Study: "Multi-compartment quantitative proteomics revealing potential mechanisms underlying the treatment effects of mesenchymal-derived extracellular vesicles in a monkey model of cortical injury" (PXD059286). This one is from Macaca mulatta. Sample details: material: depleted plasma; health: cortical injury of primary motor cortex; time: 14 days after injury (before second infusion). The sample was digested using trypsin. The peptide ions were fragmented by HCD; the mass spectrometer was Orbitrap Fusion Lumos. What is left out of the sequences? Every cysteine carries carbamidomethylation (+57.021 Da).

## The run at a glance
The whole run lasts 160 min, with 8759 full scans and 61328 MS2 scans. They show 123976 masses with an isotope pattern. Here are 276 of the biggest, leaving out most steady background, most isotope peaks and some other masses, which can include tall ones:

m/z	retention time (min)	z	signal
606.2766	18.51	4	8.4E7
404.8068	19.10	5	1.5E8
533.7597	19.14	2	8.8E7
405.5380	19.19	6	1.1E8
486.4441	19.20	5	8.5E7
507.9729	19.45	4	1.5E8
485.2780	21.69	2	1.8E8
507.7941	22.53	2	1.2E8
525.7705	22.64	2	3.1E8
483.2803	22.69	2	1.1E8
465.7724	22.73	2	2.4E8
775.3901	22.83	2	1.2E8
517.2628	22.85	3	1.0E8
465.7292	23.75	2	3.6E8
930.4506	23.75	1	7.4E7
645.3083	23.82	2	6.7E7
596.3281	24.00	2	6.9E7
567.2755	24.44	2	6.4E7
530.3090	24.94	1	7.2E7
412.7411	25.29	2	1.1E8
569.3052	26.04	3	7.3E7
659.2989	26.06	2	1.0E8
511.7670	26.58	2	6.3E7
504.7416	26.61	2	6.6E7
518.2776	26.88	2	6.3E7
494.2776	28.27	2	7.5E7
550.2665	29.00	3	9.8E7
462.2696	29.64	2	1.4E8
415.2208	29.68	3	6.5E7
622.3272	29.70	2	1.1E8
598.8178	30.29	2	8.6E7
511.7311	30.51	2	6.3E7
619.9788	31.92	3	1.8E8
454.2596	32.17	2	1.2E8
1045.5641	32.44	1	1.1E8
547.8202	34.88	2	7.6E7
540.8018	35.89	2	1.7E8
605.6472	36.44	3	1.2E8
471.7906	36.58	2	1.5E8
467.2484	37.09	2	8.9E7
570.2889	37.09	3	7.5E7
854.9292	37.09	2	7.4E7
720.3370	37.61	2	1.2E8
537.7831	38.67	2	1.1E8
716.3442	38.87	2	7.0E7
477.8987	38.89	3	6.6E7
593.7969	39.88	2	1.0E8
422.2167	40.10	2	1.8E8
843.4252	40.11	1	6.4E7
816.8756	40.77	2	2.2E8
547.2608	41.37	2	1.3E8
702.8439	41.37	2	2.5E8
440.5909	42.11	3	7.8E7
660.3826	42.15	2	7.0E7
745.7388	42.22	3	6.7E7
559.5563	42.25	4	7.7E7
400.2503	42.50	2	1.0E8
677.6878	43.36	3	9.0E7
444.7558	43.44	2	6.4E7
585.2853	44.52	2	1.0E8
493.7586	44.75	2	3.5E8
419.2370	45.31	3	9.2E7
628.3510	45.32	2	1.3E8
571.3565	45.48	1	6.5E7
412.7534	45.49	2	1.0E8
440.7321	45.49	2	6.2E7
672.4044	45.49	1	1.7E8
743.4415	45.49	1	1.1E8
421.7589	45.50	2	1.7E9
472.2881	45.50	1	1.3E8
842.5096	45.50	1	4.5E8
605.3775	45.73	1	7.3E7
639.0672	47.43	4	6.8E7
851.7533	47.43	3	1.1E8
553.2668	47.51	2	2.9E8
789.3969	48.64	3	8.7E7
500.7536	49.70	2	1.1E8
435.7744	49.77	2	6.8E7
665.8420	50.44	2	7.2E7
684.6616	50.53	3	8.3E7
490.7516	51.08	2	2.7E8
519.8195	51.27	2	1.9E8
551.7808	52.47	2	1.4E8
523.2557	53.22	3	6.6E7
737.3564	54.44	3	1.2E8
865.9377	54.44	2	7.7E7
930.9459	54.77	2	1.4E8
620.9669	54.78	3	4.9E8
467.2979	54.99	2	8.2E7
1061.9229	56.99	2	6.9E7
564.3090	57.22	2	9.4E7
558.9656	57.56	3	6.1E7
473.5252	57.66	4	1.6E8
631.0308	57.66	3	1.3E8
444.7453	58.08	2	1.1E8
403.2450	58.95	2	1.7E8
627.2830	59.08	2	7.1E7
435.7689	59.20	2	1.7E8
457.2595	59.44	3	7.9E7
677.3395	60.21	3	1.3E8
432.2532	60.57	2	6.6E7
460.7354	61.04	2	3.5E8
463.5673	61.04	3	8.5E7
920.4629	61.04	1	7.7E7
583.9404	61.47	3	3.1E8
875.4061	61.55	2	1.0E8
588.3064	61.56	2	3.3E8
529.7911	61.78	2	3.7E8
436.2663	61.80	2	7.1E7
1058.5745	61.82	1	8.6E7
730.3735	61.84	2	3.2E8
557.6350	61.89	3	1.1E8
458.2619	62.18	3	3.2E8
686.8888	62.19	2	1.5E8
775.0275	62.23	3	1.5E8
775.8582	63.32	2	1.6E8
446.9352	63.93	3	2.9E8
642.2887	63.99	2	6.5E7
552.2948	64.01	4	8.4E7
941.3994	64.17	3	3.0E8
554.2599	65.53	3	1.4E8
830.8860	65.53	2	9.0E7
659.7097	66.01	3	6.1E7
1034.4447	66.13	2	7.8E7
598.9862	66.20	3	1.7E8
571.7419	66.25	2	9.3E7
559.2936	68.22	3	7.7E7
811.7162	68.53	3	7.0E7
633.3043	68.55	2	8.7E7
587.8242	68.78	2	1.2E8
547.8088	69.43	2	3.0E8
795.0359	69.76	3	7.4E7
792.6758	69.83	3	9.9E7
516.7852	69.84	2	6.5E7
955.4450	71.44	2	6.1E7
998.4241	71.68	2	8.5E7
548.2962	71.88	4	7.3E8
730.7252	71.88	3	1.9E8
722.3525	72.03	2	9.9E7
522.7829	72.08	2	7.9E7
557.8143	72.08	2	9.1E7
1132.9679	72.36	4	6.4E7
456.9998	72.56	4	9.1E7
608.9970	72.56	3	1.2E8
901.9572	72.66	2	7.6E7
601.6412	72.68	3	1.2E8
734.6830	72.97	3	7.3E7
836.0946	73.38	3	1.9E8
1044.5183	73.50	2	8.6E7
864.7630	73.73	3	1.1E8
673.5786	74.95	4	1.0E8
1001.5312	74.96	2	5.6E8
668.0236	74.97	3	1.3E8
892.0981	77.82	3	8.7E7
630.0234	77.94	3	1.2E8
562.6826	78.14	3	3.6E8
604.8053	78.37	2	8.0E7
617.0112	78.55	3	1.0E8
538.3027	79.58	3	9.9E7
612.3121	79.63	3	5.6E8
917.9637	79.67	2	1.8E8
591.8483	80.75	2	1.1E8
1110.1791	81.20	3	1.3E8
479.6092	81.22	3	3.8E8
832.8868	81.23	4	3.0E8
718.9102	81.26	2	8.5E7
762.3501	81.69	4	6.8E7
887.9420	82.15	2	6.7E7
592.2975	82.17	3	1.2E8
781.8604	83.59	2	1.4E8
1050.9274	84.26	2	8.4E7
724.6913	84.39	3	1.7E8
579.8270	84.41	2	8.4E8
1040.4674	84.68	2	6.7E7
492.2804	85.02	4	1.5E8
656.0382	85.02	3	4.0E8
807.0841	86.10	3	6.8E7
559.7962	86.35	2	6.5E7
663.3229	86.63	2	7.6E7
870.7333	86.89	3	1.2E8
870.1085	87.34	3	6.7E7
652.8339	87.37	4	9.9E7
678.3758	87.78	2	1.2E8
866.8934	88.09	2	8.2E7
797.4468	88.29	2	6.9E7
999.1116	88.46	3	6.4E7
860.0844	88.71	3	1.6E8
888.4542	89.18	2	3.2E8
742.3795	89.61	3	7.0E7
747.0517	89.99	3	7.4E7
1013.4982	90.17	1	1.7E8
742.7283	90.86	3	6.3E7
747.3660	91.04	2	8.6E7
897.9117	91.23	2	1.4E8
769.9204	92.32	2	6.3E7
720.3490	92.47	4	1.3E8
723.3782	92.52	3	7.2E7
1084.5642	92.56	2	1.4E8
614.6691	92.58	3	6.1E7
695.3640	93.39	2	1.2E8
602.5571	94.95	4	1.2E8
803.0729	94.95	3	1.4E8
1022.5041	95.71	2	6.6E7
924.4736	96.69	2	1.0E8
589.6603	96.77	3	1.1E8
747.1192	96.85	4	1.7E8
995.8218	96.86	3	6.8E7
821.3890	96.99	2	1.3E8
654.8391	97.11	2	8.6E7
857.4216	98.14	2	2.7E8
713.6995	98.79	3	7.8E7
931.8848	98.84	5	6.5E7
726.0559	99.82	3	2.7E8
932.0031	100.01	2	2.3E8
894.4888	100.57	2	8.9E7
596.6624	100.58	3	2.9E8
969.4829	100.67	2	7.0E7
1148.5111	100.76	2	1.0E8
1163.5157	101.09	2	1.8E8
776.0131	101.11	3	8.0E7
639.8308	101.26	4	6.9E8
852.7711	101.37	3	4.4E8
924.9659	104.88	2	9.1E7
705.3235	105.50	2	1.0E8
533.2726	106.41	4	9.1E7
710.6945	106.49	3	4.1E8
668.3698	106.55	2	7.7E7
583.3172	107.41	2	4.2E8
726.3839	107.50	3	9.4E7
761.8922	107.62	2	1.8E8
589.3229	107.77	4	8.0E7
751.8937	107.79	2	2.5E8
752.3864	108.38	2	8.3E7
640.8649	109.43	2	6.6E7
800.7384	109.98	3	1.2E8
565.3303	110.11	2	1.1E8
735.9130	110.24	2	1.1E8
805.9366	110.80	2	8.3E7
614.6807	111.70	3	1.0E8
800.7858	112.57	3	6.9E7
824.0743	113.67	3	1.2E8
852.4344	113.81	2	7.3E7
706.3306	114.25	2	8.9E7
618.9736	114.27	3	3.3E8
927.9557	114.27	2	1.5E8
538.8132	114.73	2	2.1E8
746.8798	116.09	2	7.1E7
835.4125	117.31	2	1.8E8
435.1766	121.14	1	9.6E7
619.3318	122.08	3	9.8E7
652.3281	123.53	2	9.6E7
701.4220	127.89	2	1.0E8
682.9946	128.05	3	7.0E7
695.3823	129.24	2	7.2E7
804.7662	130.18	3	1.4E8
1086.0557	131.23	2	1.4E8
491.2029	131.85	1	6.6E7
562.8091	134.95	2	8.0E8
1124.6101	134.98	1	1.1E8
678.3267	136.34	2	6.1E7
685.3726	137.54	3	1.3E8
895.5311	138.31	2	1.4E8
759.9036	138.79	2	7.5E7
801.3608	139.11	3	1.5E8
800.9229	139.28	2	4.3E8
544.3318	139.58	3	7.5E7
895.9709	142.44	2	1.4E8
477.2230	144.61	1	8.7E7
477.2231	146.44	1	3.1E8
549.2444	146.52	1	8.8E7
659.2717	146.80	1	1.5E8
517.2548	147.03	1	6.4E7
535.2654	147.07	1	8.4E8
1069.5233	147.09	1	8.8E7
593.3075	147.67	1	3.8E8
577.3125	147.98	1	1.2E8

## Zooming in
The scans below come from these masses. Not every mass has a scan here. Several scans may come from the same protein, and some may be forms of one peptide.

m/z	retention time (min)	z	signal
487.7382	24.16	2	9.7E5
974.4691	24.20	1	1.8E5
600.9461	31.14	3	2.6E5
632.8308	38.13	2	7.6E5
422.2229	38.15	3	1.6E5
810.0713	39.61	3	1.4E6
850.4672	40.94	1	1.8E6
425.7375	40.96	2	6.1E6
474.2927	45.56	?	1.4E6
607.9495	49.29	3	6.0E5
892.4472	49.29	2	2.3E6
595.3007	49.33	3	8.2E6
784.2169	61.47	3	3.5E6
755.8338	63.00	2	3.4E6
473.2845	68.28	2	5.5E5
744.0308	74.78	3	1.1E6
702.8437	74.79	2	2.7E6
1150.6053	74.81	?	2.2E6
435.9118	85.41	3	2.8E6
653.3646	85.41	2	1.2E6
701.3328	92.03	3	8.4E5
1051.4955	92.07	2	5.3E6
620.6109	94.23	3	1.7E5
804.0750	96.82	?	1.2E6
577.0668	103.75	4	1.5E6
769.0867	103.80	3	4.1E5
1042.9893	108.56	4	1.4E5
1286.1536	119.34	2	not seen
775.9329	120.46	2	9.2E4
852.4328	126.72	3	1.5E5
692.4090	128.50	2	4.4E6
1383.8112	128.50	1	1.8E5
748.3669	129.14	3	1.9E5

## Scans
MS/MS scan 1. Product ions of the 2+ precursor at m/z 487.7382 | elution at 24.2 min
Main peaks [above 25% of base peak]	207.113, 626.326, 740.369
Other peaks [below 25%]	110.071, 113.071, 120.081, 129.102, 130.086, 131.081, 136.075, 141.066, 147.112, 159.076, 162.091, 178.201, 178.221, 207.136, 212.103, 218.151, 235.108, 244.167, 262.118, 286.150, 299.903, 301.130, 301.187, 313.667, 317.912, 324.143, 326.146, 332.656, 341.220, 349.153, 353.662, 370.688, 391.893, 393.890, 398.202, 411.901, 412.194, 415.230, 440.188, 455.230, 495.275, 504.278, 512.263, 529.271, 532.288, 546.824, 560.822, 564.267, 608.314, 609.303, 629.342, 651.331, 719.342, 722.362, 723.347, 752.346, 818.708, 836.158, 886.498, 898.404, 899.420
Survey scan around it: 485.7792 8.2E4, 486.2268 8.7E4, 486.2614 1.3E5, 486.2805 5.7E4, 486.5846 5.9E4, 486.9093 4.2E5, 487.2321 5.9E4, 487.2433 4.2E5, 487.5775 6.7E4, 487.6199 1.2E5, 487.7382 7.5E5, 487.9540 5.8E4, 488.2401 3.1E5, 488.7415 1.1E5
Putative IDs:
* SFNPNNPGK [confident]
From: Paraoxonase (EGK_13925, A0A8J8YIF5)
Annotation: y1 = 147.112; y3 = 301.187; y4 = 415.230; y5 = 529.271; y6 = 626.326; y6(2+) = 313.667; y7 = 740.369; y7(2+) = 370.688; b2 = 235.108; b3 = 349.153; y1-18 = 129.102; y1-17 = 130.086; y4-17 = 398.202; y6-17 = 609.303; y7-17 = 723.347; a2 = 207.113; internal-NP = 212.103; internal-FN = 262.118; internal-NPN = 326.146; internal-NPNN = 440.188; F immonium = 120.081

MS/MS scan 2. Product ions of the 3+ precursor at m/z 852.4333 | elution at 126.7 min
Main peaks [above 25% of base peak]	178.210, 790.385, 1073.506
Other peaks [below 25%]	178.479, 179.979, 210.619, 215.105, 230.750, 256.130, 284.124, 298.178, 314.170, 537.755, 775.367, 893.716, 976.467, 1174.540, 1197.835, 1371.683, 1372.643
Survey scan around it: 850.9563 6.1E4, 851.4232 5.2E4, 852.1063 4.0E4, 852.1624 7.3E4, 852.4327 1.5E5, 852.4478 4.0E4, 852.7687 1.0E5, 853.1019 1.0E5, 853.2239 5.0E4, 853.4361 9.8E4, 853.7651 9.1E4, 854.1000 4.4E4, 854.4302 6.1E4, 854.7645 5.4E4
Putative IDs:
* DVVMTQSPLSLPITPGQ[+0.9840]PASISCR [fairly confident]
From: IGKV2-65*01 (IGKV2-65, A0AA48SG56)
Annotation: y7 = 790.385; y9 = 976.467; y10 = 1073.506; y11 = 1174.540; b2 = 215.105; b3 = 314.170; internal-TPG = 256.130; internal-PGQ[+0.9840] = 284.124; internal-SPL = 298.178

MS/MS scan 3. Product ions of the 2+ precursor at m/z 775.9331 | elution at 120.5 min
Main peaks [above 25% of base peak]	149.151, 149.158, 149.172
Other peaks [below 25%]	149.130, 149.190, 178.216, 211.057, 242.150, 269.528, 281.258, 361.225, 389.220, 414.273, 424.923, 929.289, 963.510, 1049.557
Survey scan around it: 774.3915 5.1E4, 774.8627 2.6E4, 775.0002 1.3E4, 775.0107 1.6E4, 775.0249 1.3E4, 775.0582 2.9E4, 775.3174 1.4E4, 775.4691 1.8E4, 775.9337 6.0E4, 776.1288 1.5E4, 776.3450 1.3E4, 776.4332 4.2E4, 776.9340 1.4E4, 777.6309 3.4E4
Putative IDs:
* GLAFISSGLQYPGIK [fairly confident]
From: Paraoxonase (EGK_13925, A0A8J8YIF5)
Annotation: y4 = 414.273; y10 = 1049.557; b3 = 242.150; b4 = 389.220; a4 = 361.225

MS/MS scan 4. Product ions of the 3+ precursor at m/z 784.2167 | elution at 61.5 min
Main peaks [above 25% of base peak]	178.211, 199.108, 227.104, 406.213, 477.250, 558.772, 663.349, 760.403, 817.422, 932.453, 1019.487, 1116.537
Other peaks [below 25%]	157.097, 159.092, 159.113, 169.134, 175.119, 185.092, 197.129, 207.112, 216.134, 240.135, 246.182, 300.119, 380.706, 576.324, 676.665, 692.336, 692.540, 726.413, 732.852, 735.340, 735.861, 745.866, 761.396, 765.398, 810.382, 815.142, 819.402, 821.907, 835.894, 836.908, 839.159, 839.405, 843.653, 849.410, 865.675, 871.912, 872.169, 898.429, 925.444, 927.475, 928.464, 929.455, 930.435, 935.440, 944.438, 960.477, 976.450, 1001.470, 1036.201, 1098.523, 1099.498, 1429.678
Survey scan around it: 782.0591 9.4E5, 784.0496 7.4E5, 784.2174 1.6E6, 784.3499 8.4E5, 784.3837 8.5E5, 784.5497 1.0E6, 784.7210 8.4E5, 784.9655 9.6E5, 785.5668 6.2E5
Putative IDs: no confident match

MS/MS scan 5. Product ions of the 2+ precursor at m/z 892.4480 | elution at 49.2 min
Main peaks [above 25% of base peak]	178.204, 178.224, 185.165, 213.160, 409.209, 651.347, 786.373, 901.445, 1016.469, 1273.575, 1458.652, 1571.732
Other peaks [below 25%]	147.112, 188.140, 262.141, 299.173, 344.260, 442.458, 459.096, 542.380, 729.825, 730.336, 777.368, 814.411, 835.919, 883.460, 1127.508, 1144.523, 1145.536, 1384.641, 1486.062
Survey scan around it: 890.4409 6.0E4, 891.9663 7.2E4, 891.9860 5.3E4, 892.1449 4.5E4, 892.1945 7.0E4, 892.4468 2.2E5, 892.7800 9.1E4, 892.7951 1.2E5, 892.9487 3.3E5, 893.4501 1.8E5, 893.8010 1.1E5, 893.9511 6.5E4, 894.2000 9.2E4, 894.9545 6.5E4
Putative IDs:
* IVLGQEQDSYGGKFDK [confident]
From: Pentraxin family member (APCS, F7H1V9)
Annotation: y1 = 147.112; y2 = 262.141; y3 = 409.209; y6 = 651.347; y7 = 814.411; y8 = 901.445; y9 = 1016.469; y10 = 1144.523; y11 = 1273.575; y13 = 1458.652; y13(2+) = 729.825; y14 = 1571.732; y14(2+) = 786.373; b2 = 213.160; b8 = 883.460; y10-17 = 1127.508; y14-18(2+) = 777.368; a2 = 185.165; internal-LGQ = 299.173; y10 13C = 1145.536

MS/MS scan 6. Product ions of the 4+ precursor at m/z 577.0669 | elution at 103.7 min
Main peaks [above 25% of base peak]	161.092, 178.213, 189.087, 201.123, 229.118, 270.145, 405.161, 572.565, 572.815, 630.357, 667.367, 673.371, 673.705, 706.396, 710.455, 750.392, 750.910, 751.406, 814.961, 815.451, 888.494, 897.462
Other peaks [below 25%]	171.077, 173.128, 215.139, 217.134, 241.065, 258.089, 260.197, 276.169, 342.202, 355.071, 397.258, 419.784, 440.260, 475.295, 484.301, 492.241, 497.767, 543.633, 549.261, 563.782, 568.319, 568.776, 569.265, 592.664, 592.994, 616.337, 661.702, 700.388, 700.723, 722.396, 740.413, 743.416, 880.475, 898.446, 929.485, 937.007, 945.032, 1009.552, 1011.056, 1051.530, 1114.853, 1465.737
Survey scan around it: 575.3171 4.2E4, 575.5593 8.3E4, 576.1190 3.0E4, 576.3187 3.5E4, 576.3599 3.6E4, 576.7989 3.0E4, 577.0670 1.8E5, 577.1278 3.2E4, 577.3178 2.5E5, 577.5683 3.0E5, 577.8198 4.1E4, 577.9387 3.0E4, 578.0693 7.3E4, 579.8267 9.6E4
Putative IDs:
* STVELFKFQEEEKSLLHLK [confident]
From: Paraoxonase (EGK_13925, A0A8J8YIF5)
Annotation: y2 = 260.197; y3 = 397.258; y6 = 710.455; y7(2+) = 419.784; y8(2+) = 484.301; y12(2+) = 750.910; y13(2+) = 814.961; y13(3+) = 543.633; y14(2+) = 888.494; y14(3+) = 592.664; y15(2+) = 945.032; y15(3+) = 630.357; y16(2+) = 1009.552; y16(3+) = 673.371; y17(3+) = 706.396; b2 = 189.087; b15(2+) = 898.446; y8-18(2+) = 475.295; b2-18 = 171.077; b3-18 = 270.145; a2 = 161.092; p-18(4+) = 572.565; p-17(4+) = 572.815; internal-TV-28 = 173.128; internal-TV = 201.123; internal-VE = 229.118; internal-FK = 276.169; internal-VEL = 342.202; y16(3+) 13C = 673.705

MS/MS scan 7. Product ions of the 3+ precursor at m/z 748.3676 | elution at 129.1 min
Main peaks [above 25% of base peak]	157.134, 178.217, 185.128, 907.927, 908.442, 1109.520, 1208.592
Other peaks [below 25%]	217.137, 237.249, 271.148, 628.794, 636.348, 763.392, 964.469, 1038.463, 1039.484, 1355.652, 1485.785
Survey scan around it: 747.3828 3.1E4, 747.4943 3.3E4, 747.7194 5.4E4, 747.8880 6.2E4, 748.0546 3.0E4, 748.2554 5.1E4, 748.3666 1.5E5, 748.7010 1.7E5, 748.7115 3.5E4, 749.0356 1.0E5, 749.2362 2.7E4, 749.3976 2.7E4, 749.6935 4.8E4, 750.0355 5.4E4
Putative IDs:
* ALMLCEGLFVADATDFEGRK [fairly confident]
From: Galectin-3-binding protein (EGK_09048, G7NH09)
Annotation: y5 = 636.348; y10 = 1109.520; y11 = 1208.592; y12 = 1355.652; y14(2+) = 763.392; y16(2+) = 907.927; y17(2+) = 964.469; b2 = 185.128; a2 = 157.134

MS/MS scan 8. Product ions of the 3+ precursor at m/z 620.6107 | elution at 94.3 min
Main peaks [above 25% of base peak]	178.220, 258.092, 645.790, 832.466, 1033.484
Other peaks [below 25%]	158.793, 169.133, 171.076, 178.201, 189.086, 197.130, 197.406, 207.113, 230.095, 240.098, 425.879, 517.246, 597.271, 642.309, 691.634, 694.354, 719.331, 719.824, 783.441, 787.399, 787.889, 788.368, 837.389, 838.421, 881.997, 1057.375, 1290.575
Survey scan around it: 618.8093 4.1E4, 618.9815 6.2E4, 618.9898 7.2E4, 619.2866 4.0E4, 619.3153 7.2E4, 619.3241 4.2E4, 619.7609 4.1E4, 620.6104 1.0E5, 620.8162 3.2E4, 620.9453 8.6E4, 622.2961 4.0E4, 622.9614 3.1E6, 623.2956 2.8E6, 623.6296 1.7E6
Putative IDs:
* STSFFPCPAGHFN[+0.9840]SFR [leaning]
From: Galectin-3-binding protein (EGK_09048, G7NH09), if the peptide is right
Annotation: y9 = 1033.484; y9(2+) = 517.246; y10(2+) = 597.271; y11 = 1290.575; y11(2+) = 645.790; y12(2+) = 719.331; b2 = 189.086; b2-18 = 171.076

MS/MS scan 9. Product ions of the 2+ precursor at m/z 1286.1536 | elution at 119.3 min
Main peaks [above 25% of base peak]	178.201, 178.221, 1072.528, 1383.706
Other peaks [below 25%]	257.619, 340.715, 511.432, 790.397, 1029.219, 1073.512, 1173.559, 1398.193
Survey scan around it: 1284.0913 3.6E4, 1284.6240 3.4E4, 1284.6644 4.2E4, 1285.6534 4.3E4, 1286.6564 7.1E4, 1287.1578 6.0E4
Putative IDs:
* DVVM[+15.9949]TQSPLSLPITPGQPASISCR at M+1 [tentative]
From: IGKV2-65*01 (IGKV2-65, A0AA48SG56), if the peptide is right
Annotation: y7 = 790.397; y10 = 1072.528; y11 = 1173.559; y13 = 1383.706

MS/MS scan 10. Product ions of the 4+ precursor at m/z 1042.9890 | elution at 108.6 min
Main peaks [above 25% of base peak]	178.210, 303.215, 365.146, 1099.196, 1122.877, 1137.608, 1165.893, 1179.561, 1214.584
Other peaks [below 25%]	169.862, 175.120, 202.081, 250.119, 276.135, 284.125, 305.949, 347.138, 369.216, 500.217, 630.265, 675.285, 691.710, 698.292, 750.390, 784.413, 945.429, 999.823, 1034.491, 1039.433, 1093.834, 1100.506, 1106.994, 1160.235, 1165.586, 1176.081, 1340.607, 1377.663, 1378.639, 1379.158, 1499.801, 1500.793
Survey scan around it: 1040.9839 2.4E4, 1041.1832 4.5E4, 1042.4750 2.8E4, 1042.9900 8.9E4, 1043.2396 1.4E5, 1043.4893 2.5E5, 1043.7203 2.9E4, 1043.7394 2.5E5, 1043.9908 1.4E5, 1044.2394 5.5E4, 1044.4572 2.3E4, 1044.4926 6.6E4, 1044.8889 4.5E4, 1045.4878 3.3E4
Putative IDs:
* YSNYFQAPSDYRYYPYQSFQTPQHPSFLFQDKR [fairly confident]
From: Galectin-3-binding protein (EGK_09048, G7NH09)
Annotation: y1 = 175.120; y2 = 303.215; y9 = 1137.608; y12(2+) = 750.390; y19(2+) = 1176.081; y26(3+) = 1099.196; y27(3+) = 1122.877; y29(3+) = 1214.584; b3 = 365.146; b5 = 675.285; b3-18 = 347.138; internal-SN = 202.081; internal-FQ = 276.135

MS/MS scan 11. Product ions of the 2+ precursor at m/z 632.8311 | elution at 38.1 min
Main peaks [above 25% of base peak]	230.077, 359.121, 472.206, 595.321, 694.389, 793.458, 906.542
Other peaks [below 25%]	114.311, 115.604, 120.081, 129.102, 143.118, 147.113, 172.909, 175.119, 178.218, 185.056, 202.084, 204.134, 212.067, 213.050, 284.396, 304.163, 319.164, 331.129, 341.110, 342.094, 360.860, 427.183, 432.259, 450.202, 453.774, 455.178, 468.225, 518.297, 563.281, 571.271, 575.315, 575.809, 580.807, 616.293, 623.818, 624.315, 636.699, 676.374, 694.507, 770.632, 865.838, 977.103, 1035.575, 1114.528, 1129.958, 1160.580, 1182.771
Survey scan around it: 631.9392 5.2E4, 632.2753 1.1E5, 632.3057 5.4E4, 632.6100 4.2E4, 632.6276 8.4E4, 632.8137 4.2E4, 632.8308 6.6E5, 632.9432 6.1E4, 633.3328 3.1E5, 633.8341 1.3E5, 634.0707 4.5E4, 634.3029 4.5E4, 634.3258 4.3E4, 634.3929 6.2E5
Putative IDs:
* DNELVVYKER [confident]
From: Pentraxin family member (APCS, F7H1V9)
Annotation: y1 = 175.119; y2 = 304.163; y3 = 432.259; y4 = 595.321; y5 = 694.389; y6 = 793.458; y7 = 906.542; y7(2+) = 453.774; y8 = 1035.575; y8(2+) = 518.297; y9(2+) = 575.315; b2 = 230.077; b3 = 359.121; b4 = 472.206; b5 = 571.271; y5-18 = 676.374; b2-18 = 212.067; b2-17 = 213.050; b3-18 = 341.110; b3-17 = 342.094; b4-17 = 455.178; a2 = 202.084; a3 = 331.129; p-17(2+) = 624.315

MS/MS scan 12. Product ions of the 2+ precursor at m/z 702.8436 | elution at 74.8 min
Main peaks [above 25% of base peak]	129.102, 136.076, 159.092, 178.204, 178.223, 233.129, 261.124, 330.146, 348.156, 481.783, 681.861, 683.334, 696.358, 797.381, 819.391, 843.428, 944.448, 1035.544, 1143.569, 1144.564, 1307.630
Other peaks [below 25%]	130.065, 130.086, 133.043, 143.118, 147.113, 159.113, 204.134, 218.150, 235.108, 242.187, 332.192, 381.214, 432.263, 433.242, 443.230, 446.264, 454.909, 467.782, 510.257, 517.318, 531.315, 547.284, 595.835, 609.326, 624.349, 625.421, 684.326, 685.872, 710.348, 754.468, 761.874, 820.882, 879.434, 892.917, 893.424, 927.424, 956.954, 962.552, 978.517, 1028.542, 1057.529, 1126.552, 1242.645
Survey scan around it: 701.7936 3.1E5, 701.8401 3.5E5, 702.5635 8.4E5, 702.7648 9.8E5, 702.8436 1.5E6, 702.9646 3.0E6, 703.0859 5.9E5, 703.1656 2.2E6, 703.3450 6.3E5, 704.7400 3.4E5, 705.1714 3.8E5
Putative IDs:
* PYSLFSYNTQGK [confident]
From: Pentraxin family member (APCS, F7H1V9)
Annotation: y1 = 147.113; y2 = 204.134; y3 = 332.192; y4 = 433.242; y5 = 547.284; y6 = 710.348; y7 = 797.381; y8 = 944.448; y9 = 1057.529; y10 = 1144.564; y11 = 1307.630; b2 = 261.124; b3 = 348.156; y1-18 = 129.102; y1-17 = 130.086; y8-17 = 927.424; y10-18 = 1126.552; b3-18 = 330.146; b4-18 = 443.230; a2 = 233.129; Y immonium = 136.076

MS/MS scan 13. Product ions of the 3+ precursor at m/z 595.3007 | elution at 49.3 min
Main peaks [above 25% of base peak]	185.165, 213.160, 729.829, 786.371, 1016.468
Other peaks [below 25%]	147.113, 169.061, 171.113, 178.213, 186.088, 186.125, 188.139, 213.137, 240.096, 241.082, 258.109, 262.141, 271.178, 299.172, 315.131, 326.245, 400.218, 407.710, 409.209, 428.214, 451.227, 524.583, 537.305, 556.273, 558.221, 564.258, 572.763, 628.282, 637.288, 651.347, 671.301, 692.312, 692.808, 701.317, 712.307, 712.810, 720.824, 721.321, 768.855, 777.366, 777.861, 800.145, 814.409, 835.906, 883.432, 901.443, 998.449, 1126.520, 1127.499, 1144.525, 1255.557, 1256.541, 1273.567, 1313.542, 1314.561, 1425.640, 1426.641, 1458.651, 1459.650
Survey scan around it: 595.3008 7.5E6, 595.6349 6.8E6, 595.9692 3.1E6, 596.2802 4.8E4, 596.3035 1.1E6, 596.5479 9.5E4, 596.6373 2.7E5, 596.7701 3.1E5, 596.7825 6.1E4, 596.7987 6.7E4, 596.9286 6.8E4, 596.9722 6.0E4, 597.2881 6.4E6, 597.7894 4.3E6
The same neutral mass as scan 5, in a different charge state and at about the same time. The peaks in common include that scan's y7, y8, y9, y10, y11, y13, y13(2+) and y14(2+).
Putative IDs:
* IVLGQEQDSYGGKFDK [confident]
From: Pentraxin family member (APCS, F7H1V9)
Annotation: y1 = 147.113; y2 = 262.141; y3 = 409.209; y4 = 537.305; y6 = 651.347; y7 = 814.409; y7(2+) = 407.710; y8 = 901.443; y8(2+) = 451.227; y9 = 1016.468; y10 = 1144.525; y10(2+) = 572.763; y11 = 1273.567; y11(2+) = 637.288; y12(2+) = 701.317; y13 = 1458.651; y13(2+) = 729.829; y14(2+) = 786.371; y14(3+) = 524.583; y15(2+) = 835.906; b2 = 213.160; b3 = 326.245; y8-18 = 883.432; y10-18 = 1126.520; y10-17 = 1127.499; y10-17(2+) = 564.258; y11-18 = 1255.557; y11-17 = 1256.541; y11-18(2+) = 628.282; y12-18(2+) = 692.312; y12-17(2+) = 692.808; y13-18(2+) = 720.824; y13-17(2+) = 721.321; y14-18(2+) = 777.366; y14-17(2+) = 777.861; a2 = 185.165; internal-LG = 171.113; internal-GQ = 186.088; internal-GK = 186.125; internal-QE-18 = 240.096; internal-QE = 258.109; internal-LGQ = 299.172; internal-GQE = 315.131; internal-LGQE = 428.214; y13 13C = 1459.650

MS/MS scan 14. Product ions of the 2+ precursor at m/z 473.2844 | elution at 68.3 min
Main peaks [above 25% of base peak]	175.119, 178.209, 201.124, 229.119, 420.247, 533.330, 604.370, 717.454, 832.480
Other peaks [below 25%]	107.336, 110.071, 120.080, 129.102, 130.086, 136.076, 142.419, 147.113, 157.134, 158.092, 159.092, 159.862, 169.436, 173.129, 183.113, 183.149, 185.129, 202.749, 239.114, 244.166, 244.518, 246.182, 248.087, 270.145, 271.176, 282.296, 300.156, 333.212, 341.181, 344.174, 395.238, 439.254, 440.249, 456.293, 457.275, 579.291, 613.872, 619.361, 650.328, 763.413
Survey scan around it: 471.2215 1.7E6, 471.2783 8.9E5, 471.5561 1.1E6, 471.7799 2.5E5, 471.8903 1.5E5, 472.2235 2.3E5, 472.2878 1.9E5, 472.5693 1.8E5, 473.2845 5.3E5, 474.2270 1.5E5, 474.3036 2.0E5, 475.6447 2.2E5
Putative IDs:
* IDIALSSVK [confident]
From: Galectin-3-binding protein (EGK_09048, G7NH09)
Annotation: y1 = 147.113; y2 = 246.182; y3 = 333.212; y4 = 420.247; y5 = 533.330; y6 = 604.370; y7 = 717.454; y8 = 832.480; b2 = 229.119; y1-18 = 129.102; y1-17 = 130.086; a2 = 201.124; internal-IA-28 = 157.134; internal-IA = 185.129; internal-DIA = 300.156

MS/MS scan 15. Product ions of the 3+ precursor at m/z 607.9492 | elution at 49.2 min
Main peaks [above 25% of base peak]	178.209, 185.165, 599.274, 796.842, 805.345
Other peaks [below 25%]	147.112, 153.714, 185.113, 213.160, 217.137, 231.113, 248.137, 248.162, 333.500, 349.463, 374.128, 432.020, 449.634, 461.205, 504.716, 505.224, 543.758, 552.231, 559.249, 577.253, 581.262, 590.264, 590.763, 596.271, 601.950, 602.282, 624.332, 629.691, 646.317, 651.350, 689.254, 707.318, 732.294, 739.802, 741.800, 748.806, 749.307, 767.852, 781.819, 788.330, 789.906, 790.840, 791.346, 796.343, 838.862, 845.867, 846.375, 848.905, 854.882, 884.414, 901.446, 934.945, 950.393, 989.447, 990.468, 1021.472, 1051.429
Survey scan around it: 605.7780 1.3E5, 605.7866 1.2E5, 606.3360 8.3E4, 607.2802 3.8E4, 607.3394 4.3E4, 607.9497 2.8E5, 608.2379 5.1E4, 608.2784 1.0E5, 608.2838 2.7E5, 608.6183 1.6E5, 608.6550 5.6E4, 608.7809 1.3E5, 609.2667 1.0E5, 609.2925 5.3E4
Putative IDs:
* IVLGQEQDSYGGKFDK plus a calcium ion in place of two protons (+37.947 Da), site not determined [tentative]
From: Pentraxin family member (APCS, F7H1V9), if the peptide is right
Annotation: y1 = 147.112; y6 = 651.350; y8 = 901.446; y13(2+) = 748.806; y14(2+) = 805.345; y15(2+) = 854.882; b2 = 213.160; b13(2+) = 707.318; y8-17 = 884.414; y13-18(2+) = 739.802; y14-18(2+) = 796.343; y14-17(2+) = 796.842; y15-18(2+) = 845.867; y15-17(2+) = 846.375; a2 = 185.165; p-18(3+) = 601.950; p-17(3+) = 602.282; y13(2+) 13C = 749.307

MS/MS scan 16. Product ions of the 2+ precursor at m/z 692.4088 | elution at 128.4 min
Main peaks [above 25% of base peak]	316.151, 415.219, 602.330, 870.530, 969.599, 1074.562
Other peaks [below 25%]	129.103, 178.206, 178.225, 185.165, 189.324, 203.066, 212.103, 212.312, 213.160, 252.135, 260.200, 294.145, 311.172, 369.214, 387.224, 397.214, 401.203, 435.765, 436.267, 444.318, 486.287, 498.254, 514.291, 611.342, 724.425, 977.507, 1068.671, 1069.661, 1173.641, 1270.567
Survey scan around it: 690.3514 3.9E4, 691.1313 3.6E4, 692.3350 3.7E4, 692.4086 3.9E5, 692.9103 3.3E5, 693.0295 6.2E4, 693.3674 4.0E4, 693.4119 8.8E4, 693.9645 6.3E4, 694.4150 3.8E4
Putative IDs:
* SDLVVPSELALLK [confident]
From: a variant or close relative of Galectin-3-binding protein (EGK_09048, G7NH09)
Annotation: y2 = 260.200; y4 = 444.318; y8 = 870.530; y8(2+) = 435.765; y9 = 969.599; y10 = 1068.671; b2 = 203.066; b3 = 316.151; b4 = 415.219; b5 = 514.291; b6 = 611.342; y1-18 = 129.103; a4 = 387.224; internal-LV-28 = 185.165; internal-LV = 213.160; internal-SELA = 401.203; internal-PSELA = 498.254

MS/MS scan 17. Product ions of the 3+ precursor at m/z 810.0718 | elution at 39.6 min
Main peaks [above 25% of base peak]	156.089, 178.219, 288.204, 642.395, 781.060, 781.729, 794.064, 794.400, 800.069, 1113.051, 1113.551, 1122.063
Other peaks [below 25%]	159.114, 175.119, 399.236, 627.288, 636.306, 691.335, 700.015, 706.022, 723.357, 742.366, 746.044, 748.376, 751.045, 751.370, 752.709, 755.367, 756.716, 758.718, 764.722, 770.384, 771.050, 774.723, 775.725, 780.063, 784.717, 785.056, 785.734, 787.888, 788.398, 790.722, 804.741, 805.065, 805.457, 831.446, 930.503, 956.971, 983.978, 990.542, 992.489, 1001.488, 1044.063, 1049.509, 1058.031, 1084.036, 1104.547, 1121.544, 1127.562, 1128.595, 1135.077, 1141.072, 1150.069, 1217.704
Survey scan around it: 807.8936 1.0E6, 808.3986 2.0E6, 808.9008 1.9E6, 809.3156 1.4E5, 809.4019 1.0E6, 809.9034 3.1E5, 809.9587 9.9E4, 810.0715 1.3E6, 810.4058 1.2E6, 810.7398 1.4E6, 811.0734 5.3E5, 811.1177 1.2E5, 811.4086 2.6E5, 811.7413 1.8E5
Putative IDs: no peptide assigned

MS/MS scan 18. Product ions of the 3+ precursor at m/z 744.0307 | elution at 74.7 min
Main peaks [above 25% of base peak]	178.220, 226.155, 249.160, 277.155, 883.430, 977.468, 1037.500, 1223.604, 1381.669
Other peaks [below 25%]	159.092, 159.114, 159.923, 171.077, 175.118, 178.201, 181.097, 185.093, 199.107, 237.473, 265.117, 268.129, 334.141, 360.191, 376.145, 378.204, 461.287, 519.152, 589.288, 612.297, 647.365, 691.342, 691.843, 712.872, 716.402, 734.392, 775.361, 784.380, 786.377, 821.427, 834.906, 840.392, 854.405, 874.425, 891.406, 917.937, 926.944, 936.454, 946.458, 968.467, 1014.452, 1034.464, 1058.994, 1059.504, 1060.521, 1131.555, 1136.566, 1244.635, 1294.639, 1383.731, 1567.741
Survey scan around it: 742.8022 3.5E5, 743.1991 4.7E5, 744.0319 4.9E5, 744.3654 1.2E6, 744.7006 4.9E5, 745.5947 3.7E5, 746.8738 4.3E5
Putative IDs:
* IYTSPTWSASVTDSSWSARK [confident]
From: Galectin-3-binding protein (EGK_09048, G7NH09)
Annotation: y4 = 461.287; y5 = 647.365; y6 = 734.392; y7 = 821.427; y9 = 1037.500; y10 = 1136.566; y11 = 1223.604; y11(2+) = 612.297; y13 = 1381.669; y13(2+) = 691.342; y14 = 1567.741; y14(2+) = 784.380; y15(2+) = 834.906; y16(2+) = 883.430; y17(2+) = 926.944; y18(2+) = 977.468; y19(2+) = 1058.994; b2 = 277.155; b3 = 378.204; b8 = 936.454; b12 = 1294.639; y14-18(2+) = 775.361; y16-18(2+) = 874.425; y17-18(2+) = 917.937; y18-18(2+) = 968.467; b3-18 = 360.191; a2 = 249.160; internal-PT-18 = 181.097; internal-SP = 185.093; internal-PT = 199.107; internal-YT = 265.117; W immonium = 159.092; y13(2+) 13C = 691.843; y19(2+) 13C = 1059.504

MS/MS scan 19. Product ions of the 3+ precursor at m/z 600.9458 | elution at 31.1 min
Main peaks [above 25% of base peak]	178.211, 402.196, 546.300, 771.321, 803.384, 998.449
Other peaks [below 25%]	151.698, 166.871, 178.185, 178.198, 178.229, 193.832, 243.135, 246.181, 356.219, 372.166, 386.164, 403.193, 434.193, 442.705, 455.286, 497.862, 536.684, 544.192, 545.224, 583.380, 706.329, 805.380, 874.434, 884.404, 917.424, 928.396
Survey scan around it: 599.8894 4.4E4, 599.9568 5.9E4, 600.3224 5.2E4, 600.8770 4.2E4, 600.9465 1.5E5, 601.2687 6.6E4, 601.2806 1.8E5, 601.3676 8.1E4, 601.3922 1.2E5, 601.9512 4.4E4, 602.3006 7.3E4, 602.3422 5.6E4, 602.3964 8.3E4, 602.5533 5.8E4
Putative IDs:
* NCRNPELNPCSVNAR [fairly confident]
From: Thrombospondin-4 (THBS4, A0A1D5Q9V7)
Annotation: y5 = 546.300; y6 = 706.329; y7 = 803.384; y7(2+) = 402.196; y8 = 917.424; b4 = 545.224; b6 = 771.321; b6(2+) = 386.164; b7 = 884.404; b7(2+) = 442.705; b8 = 998.449; b7-17(2+) = 434.193; internal-EL = 243.135

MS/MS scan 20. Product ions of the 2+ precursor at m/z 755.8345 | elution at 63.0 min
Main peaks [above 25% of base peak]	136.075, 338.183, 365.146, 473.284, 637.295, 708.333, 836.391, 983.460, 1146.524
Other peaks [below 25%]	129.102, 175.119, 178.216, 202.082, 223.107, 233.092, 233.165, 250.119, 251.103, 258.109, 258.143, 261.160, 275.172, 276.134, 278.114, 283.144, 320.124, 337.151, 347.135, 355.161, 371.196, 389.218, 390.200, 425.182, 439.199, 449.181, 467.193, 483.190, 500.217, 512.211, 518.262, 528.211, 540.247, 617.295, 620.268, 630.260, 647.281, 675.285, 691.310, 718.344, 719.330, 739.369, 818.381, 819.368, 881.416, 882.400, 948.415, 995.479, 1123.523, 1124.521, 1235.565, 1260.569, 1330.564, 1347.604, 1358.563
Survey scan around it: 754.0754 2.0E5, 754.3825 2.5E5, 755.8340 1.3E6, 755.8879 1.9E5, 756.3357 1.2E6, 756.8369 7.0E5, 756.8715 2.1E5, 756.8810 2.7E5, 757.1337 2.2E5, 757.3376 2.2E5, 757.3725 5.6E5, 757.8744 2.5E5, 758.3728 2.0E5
Compared with scan 10, the neutral mass is about 2658.27 Da lighter. Shared peaks include that scan's b3, b5 and y1.
Putative IDs:
* YSNYFQAPSDYR [confident]
From: Galectin-3-binding protein (EGK_09048, G7NH09)
Annotation: y1 = 175.119; y2 = 338.183; y4 = 540.247; y5 = 637.295; y6 = 708.333; y7 = 836.391; y8 = 983.460; y9 = 1146.524; y10 = 1260.569; y11 = 1347.604; b2 = 251.103; b3 = 365.146; b4 = 528.211; b5 = 675.285; y5-17 = 620.268; y6-17 = 691.310; y7-18 = 818.381; y7-17 = 819.368; y11-17 = 1330.564; b2-18 = 233.092; b3-18 = 347.135; a2 = 223.107; a3 = 337.151; a4 = 500.217; a5 = 647.281; internal-SN = 202.082; internal-NY-28 = 250.119; internal-FQ = 276.134; internal-NY = 278.114; internal-NYF = 425.182; internal-YFQ = 439.199; Y immonium = 136.075
Further peaks fit a co-eluting peptide: FLQEIYNTNNQK, 2+, precursor 756.38. Ions: b2 = 261.160; y2 = 275.172; b3 = 389.218; b4 = 518.262; y6 = 718.344; y7 = 881.416

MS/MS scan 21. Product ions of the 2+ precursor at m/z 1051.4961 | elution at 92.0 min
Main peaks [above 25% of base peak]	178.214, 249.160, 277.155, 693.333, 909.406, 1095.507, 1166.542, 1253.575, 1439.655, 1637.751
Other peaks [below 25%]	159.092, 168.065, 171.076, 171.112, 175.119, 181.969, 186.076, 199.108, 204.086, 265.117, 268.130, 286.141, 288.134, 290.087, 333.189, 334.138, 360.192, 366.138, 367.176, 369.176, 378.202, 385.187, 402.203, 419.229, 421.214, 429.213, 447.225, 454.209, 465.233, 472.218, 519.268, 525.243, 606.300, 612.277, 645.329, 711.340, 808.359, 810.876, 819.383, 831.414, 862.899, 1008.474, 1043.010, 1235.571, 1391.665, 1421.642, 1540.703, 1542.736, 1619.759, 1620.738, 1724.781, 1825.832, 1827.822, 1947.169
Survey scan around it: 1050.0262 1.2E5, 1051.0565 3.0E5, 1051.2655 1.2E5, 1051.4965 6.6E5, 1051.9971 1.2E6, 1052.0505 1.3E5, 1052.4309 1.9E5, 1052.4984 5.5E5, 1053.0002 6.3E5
Compared with scan 18, this peptide measures about 128.09 Da lighter. The peaks in common include scan 18's b2 and b3. Moved by the same mass: scan 18's y4 to 333.189 (y3 here), y5 to 519.268 (y4 here), y6 to 606.300 (y5 here), y7 to 693.333 (y6 here), y9 to 909.406 (y8 here).
Putative IDs:
* IYTSPTWSASVTDSSWSAR [confident]
From: Galectin-3-binding protein (EGK_09048, G7NH09)
Annotation: y1 = 175.119; y3 = 333.189; y4 = 519.268; y5 = 606.300; y6 = 693.333; y7 = 808.359; y8 = 909.406; y9 = 1008.474; y10 = 1095.507; y11 = 1166.542; y12 = 1253.575; y13 = 1439.655; y14 = 1540.703; y15 = 1637.751; y15(2+) = 819.383; y16 = 1724.781; y16(2+) = 862.899; y17 = 1825.832; b2 = 277.155; b3 = 378.202; b4 = 465.233; y12-18 = 1235.571; y13-18 = 1421.642; y15-18 = 1619.759; y15-17 = 1620.738; y15-17(2+) = 810.876; b3-18 = 360.192; b4-18 = 447.225; b6-18 = 645.329; a2 = 249.160; internal-PT-28 = 171.112; internal-PT = 199.108; internal-YT = 265.117; internal-TSP-18 = 268.130; internal-TSP = 286.141; internal-TW = 288.134; internal-PTW-18 = 367.176; internal-PTW = 385.187; internal-SPTW = 472.218; W immonium = 159.092

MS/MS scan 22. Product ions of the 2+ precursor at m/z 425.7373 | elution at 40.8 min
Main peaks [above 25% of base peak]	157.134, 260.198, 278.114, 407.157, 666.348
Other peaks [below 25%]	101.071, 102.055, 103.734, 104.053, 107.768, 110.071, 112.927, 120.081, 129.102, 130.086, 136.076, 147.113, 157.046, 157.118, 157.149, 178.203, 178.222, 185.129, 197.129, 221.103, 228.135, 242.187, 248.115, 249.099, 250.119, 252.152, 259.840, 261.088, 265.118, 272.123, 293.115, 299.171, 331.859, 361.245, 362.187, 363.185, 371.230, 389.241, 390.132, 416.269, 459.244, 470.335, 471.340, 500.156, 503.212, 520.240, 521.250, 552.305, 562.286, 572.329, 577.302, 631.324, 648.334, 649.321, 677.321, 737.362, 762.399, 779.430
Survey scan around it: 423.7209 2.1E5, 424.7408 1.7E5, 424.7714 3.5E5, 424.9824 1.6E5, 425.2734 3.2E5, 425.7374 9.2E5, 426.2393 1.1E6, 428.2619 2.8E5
Putative IDs:
* ALNYEIK [confident]
From: Pentraxin family member (APCS, F7H1V9)
Annotation: y1 = 147.113; y2 = 260.198; y3 = 389.241; y4 = 552.305; y5 = 666.348; y6 = 779.430; b2 = 185.129; b3 = 299.171; y1-18 = 129.102; y1-17 = 130.086; y2-18 = 242.187; y3-18 = 371.230; y5-18 = 648.334; y5-17 = 649.321; y6-17 = 762.399; a2 = 157.134; internal-LN = 228.135; internal-NY-28 = 250.119; internal-YE-28 = 265.118; internal-NY = 278.114; internal-YE = 293.115; internal-NYE = 407.157; internal-LNYE = 520.240; E immonium = 102.055; Y immonium = 136.076

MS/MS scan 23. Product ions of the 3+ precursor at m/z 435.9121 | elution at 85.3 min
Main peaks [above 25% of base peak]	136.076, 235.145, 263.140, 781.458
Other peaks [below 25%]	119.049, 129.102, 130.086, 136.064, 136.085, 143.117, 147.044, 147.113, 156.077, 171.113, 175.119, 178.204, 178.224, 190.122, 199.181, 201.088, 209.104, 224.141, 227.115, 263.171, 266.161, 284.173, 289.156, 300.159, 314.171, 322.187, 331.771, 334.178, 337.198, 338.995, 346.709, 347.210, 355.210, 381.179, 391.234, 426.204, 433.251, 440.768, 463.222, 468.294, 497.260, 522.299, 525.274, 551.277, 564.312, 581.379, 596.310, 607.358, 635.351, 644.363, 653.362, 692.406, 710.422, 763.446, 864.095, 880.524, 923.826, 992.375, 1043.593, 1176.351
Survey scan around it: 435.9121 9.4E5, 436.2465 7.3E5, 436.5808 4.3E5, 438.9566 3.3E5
Putative IDs:
* YVYVAELLAHK [confident]
From: Paraoxonase (EGK_13925, A0A8J8YIF5)
Annotation: y1 = 147.113; y2 = 284.173; y3 = 355.210; y4 = 468.294; y5 = 581.379; y6 = 710.422; y7 = 781.458; y7(2+) = 391.234; y8 = 880.524; y8(2+) = 440.768; y9 = 1043.593; y9(2+) = 522.299; b2 = 263.140; b3 = 426.204; b4 = 525.274; b5 = 596.310; y1-18 = 129.102; y1-17 = 130.086; y2-18 = 266.161; y3-18 = 337.198; y6-18 = 692.406; y6-18(2+) = 346.709; y7-18 = 763.446; a2 = 235.145; p(2+) = 653.362; internal-VA-28 = 143.117; internal-VA = 171.113; internal-AE = 201.088; internal-AH = 209.104; internal-VAE = 300.159; internal-AEL = 314.171; internal-LAH = 322.187; internal-YVA = 334.178; internal-YVAE = 463.222; Y immonium = 136.076

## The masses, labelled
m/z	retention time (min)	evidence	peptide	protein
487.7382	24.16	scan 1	SFNPNNPGK	Paraoxonase (A0A8J8YIF5)
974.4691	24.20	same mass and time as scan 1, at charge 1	SFNPNNPGK	Paraoxonase (A0A8J8YIF5)
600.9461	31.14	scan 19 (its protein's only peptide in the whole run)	NCRNPELNPCSVNAR	THBS4 (rests on one peptide)
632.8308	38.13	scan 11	DNELVVYKER	APCS
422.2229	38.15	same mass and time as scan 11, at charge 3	DNELVVYKER	APCS
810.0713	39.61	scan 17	unassigned	-
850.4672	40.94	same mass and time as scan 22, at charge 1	ALNYEIK	APCS
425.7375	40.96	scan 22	ALNYEIK	APCS
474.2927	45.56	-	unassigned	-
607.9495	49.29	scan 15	IVLGQEQDSYGGKFDK, carrying a calcium ion in place of two protons (+37.947 Da) at an undetermined site (only a guess)	APCS, if the peptide is right
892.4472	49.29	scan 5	IVLGQEQDSYGGKFDK	APCS
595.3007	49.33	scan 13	IVLGQEQDSYGGKFDK	APCS
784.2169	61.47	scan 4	unassigned	-
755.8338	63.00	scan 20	YSNYFQAPSDYR	Galectin-3-binding protein (G7NH09)
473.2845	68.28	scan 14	IDIALSSVK	Galectin-3-binding protein (G7NH09)
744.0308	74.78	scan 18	IYTSPTWSASVTDSSWSARK	Galectin-3-binding protein (G7NH09)
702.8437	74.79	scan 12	PYSLFSYNTQGK	APCS
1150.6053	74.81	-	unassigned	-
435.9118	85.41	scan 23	YVYVAELLAHK	Paraoxonase (A0A8J8YIF5)
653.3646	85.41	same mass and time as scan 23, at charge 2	YVYVAELLAHK	Paraoxonase (A0A8J8YIF5)
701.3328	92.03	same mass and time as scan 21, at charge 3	IYTSPTWSASVTDSSWSAR	Galectin-3-binding protein (G7NH09)
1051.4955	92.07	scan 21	IYTSPTWSASVTDSSWSAR	Galectin-3-binding protein (G7NH09)
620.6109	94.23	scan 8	STSFFPCPAGHFN[+0.9840]SFR (uncertain)	Galectin-3-binding protein (G7NH09), if the peptide is right
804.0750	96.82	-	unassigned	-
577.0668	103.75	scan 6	STVELFKFQEEEKSLLHLK	Paraoxonase (A0A8J8YIF5)
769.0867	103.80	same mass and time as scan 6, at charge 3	STVELFKFQEEEKSLLHLK	Paraoxonase (A0A8J8YIF5)
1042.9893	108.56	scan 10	YSNYFQAPSDYRYYPYQSFQTPQHPSFLFQDKR	Galectin-3-binding protein (G7NH09)
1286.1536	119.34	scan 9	DVVM[+15.9949]TQSPLSLPITPGQPASISCR at M+1 (uncertain)	IGKV2-65, if the peptide is right
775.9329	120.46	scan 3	GLAFISSGLQYPGIK	Paraoxonase (A0A8J8YIF5)
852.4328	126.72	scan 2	DVVMTQSPLSLPITPGQ[+0.9840]PASISCR	IGKV2-65
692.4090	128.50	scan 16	SDLVVPSELALLK	a variant or close relative of Galectin-3-binding protein (G7NH09)
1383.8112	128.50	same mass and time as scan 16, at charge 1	SDLVVPSELALLK	a variant or close relative of Galectin-3-binding protein (G7NH09)
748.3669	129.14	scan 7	ALMLCEGLFVADATDFEGRK	Galectin-3-binding protein (G7NH09)

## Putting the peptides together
- Scans 1, 3, 6 and 23: 4 peptides of Paraoxonase (EGK_13925, A0A8J8YIF5). These scans cover residues 61-84, 139-157 and 234-244 of its 355 residues.
- Scans 5, 11, 12, 13 and 22: 4 peptides of Pentraxin family member (APCS, F7H1V9). These scans cover residues 65-86, 150-165 and 206-212 of its 223 residues. Scan 15 may belong here too.
- Scans 7, 10, 14, 16, 18, 20 and 21: 7 peptides of Galectin-3-binding protein (EGK_09048, G7NH09) or of its close relatives. Scan 8 may belong here too.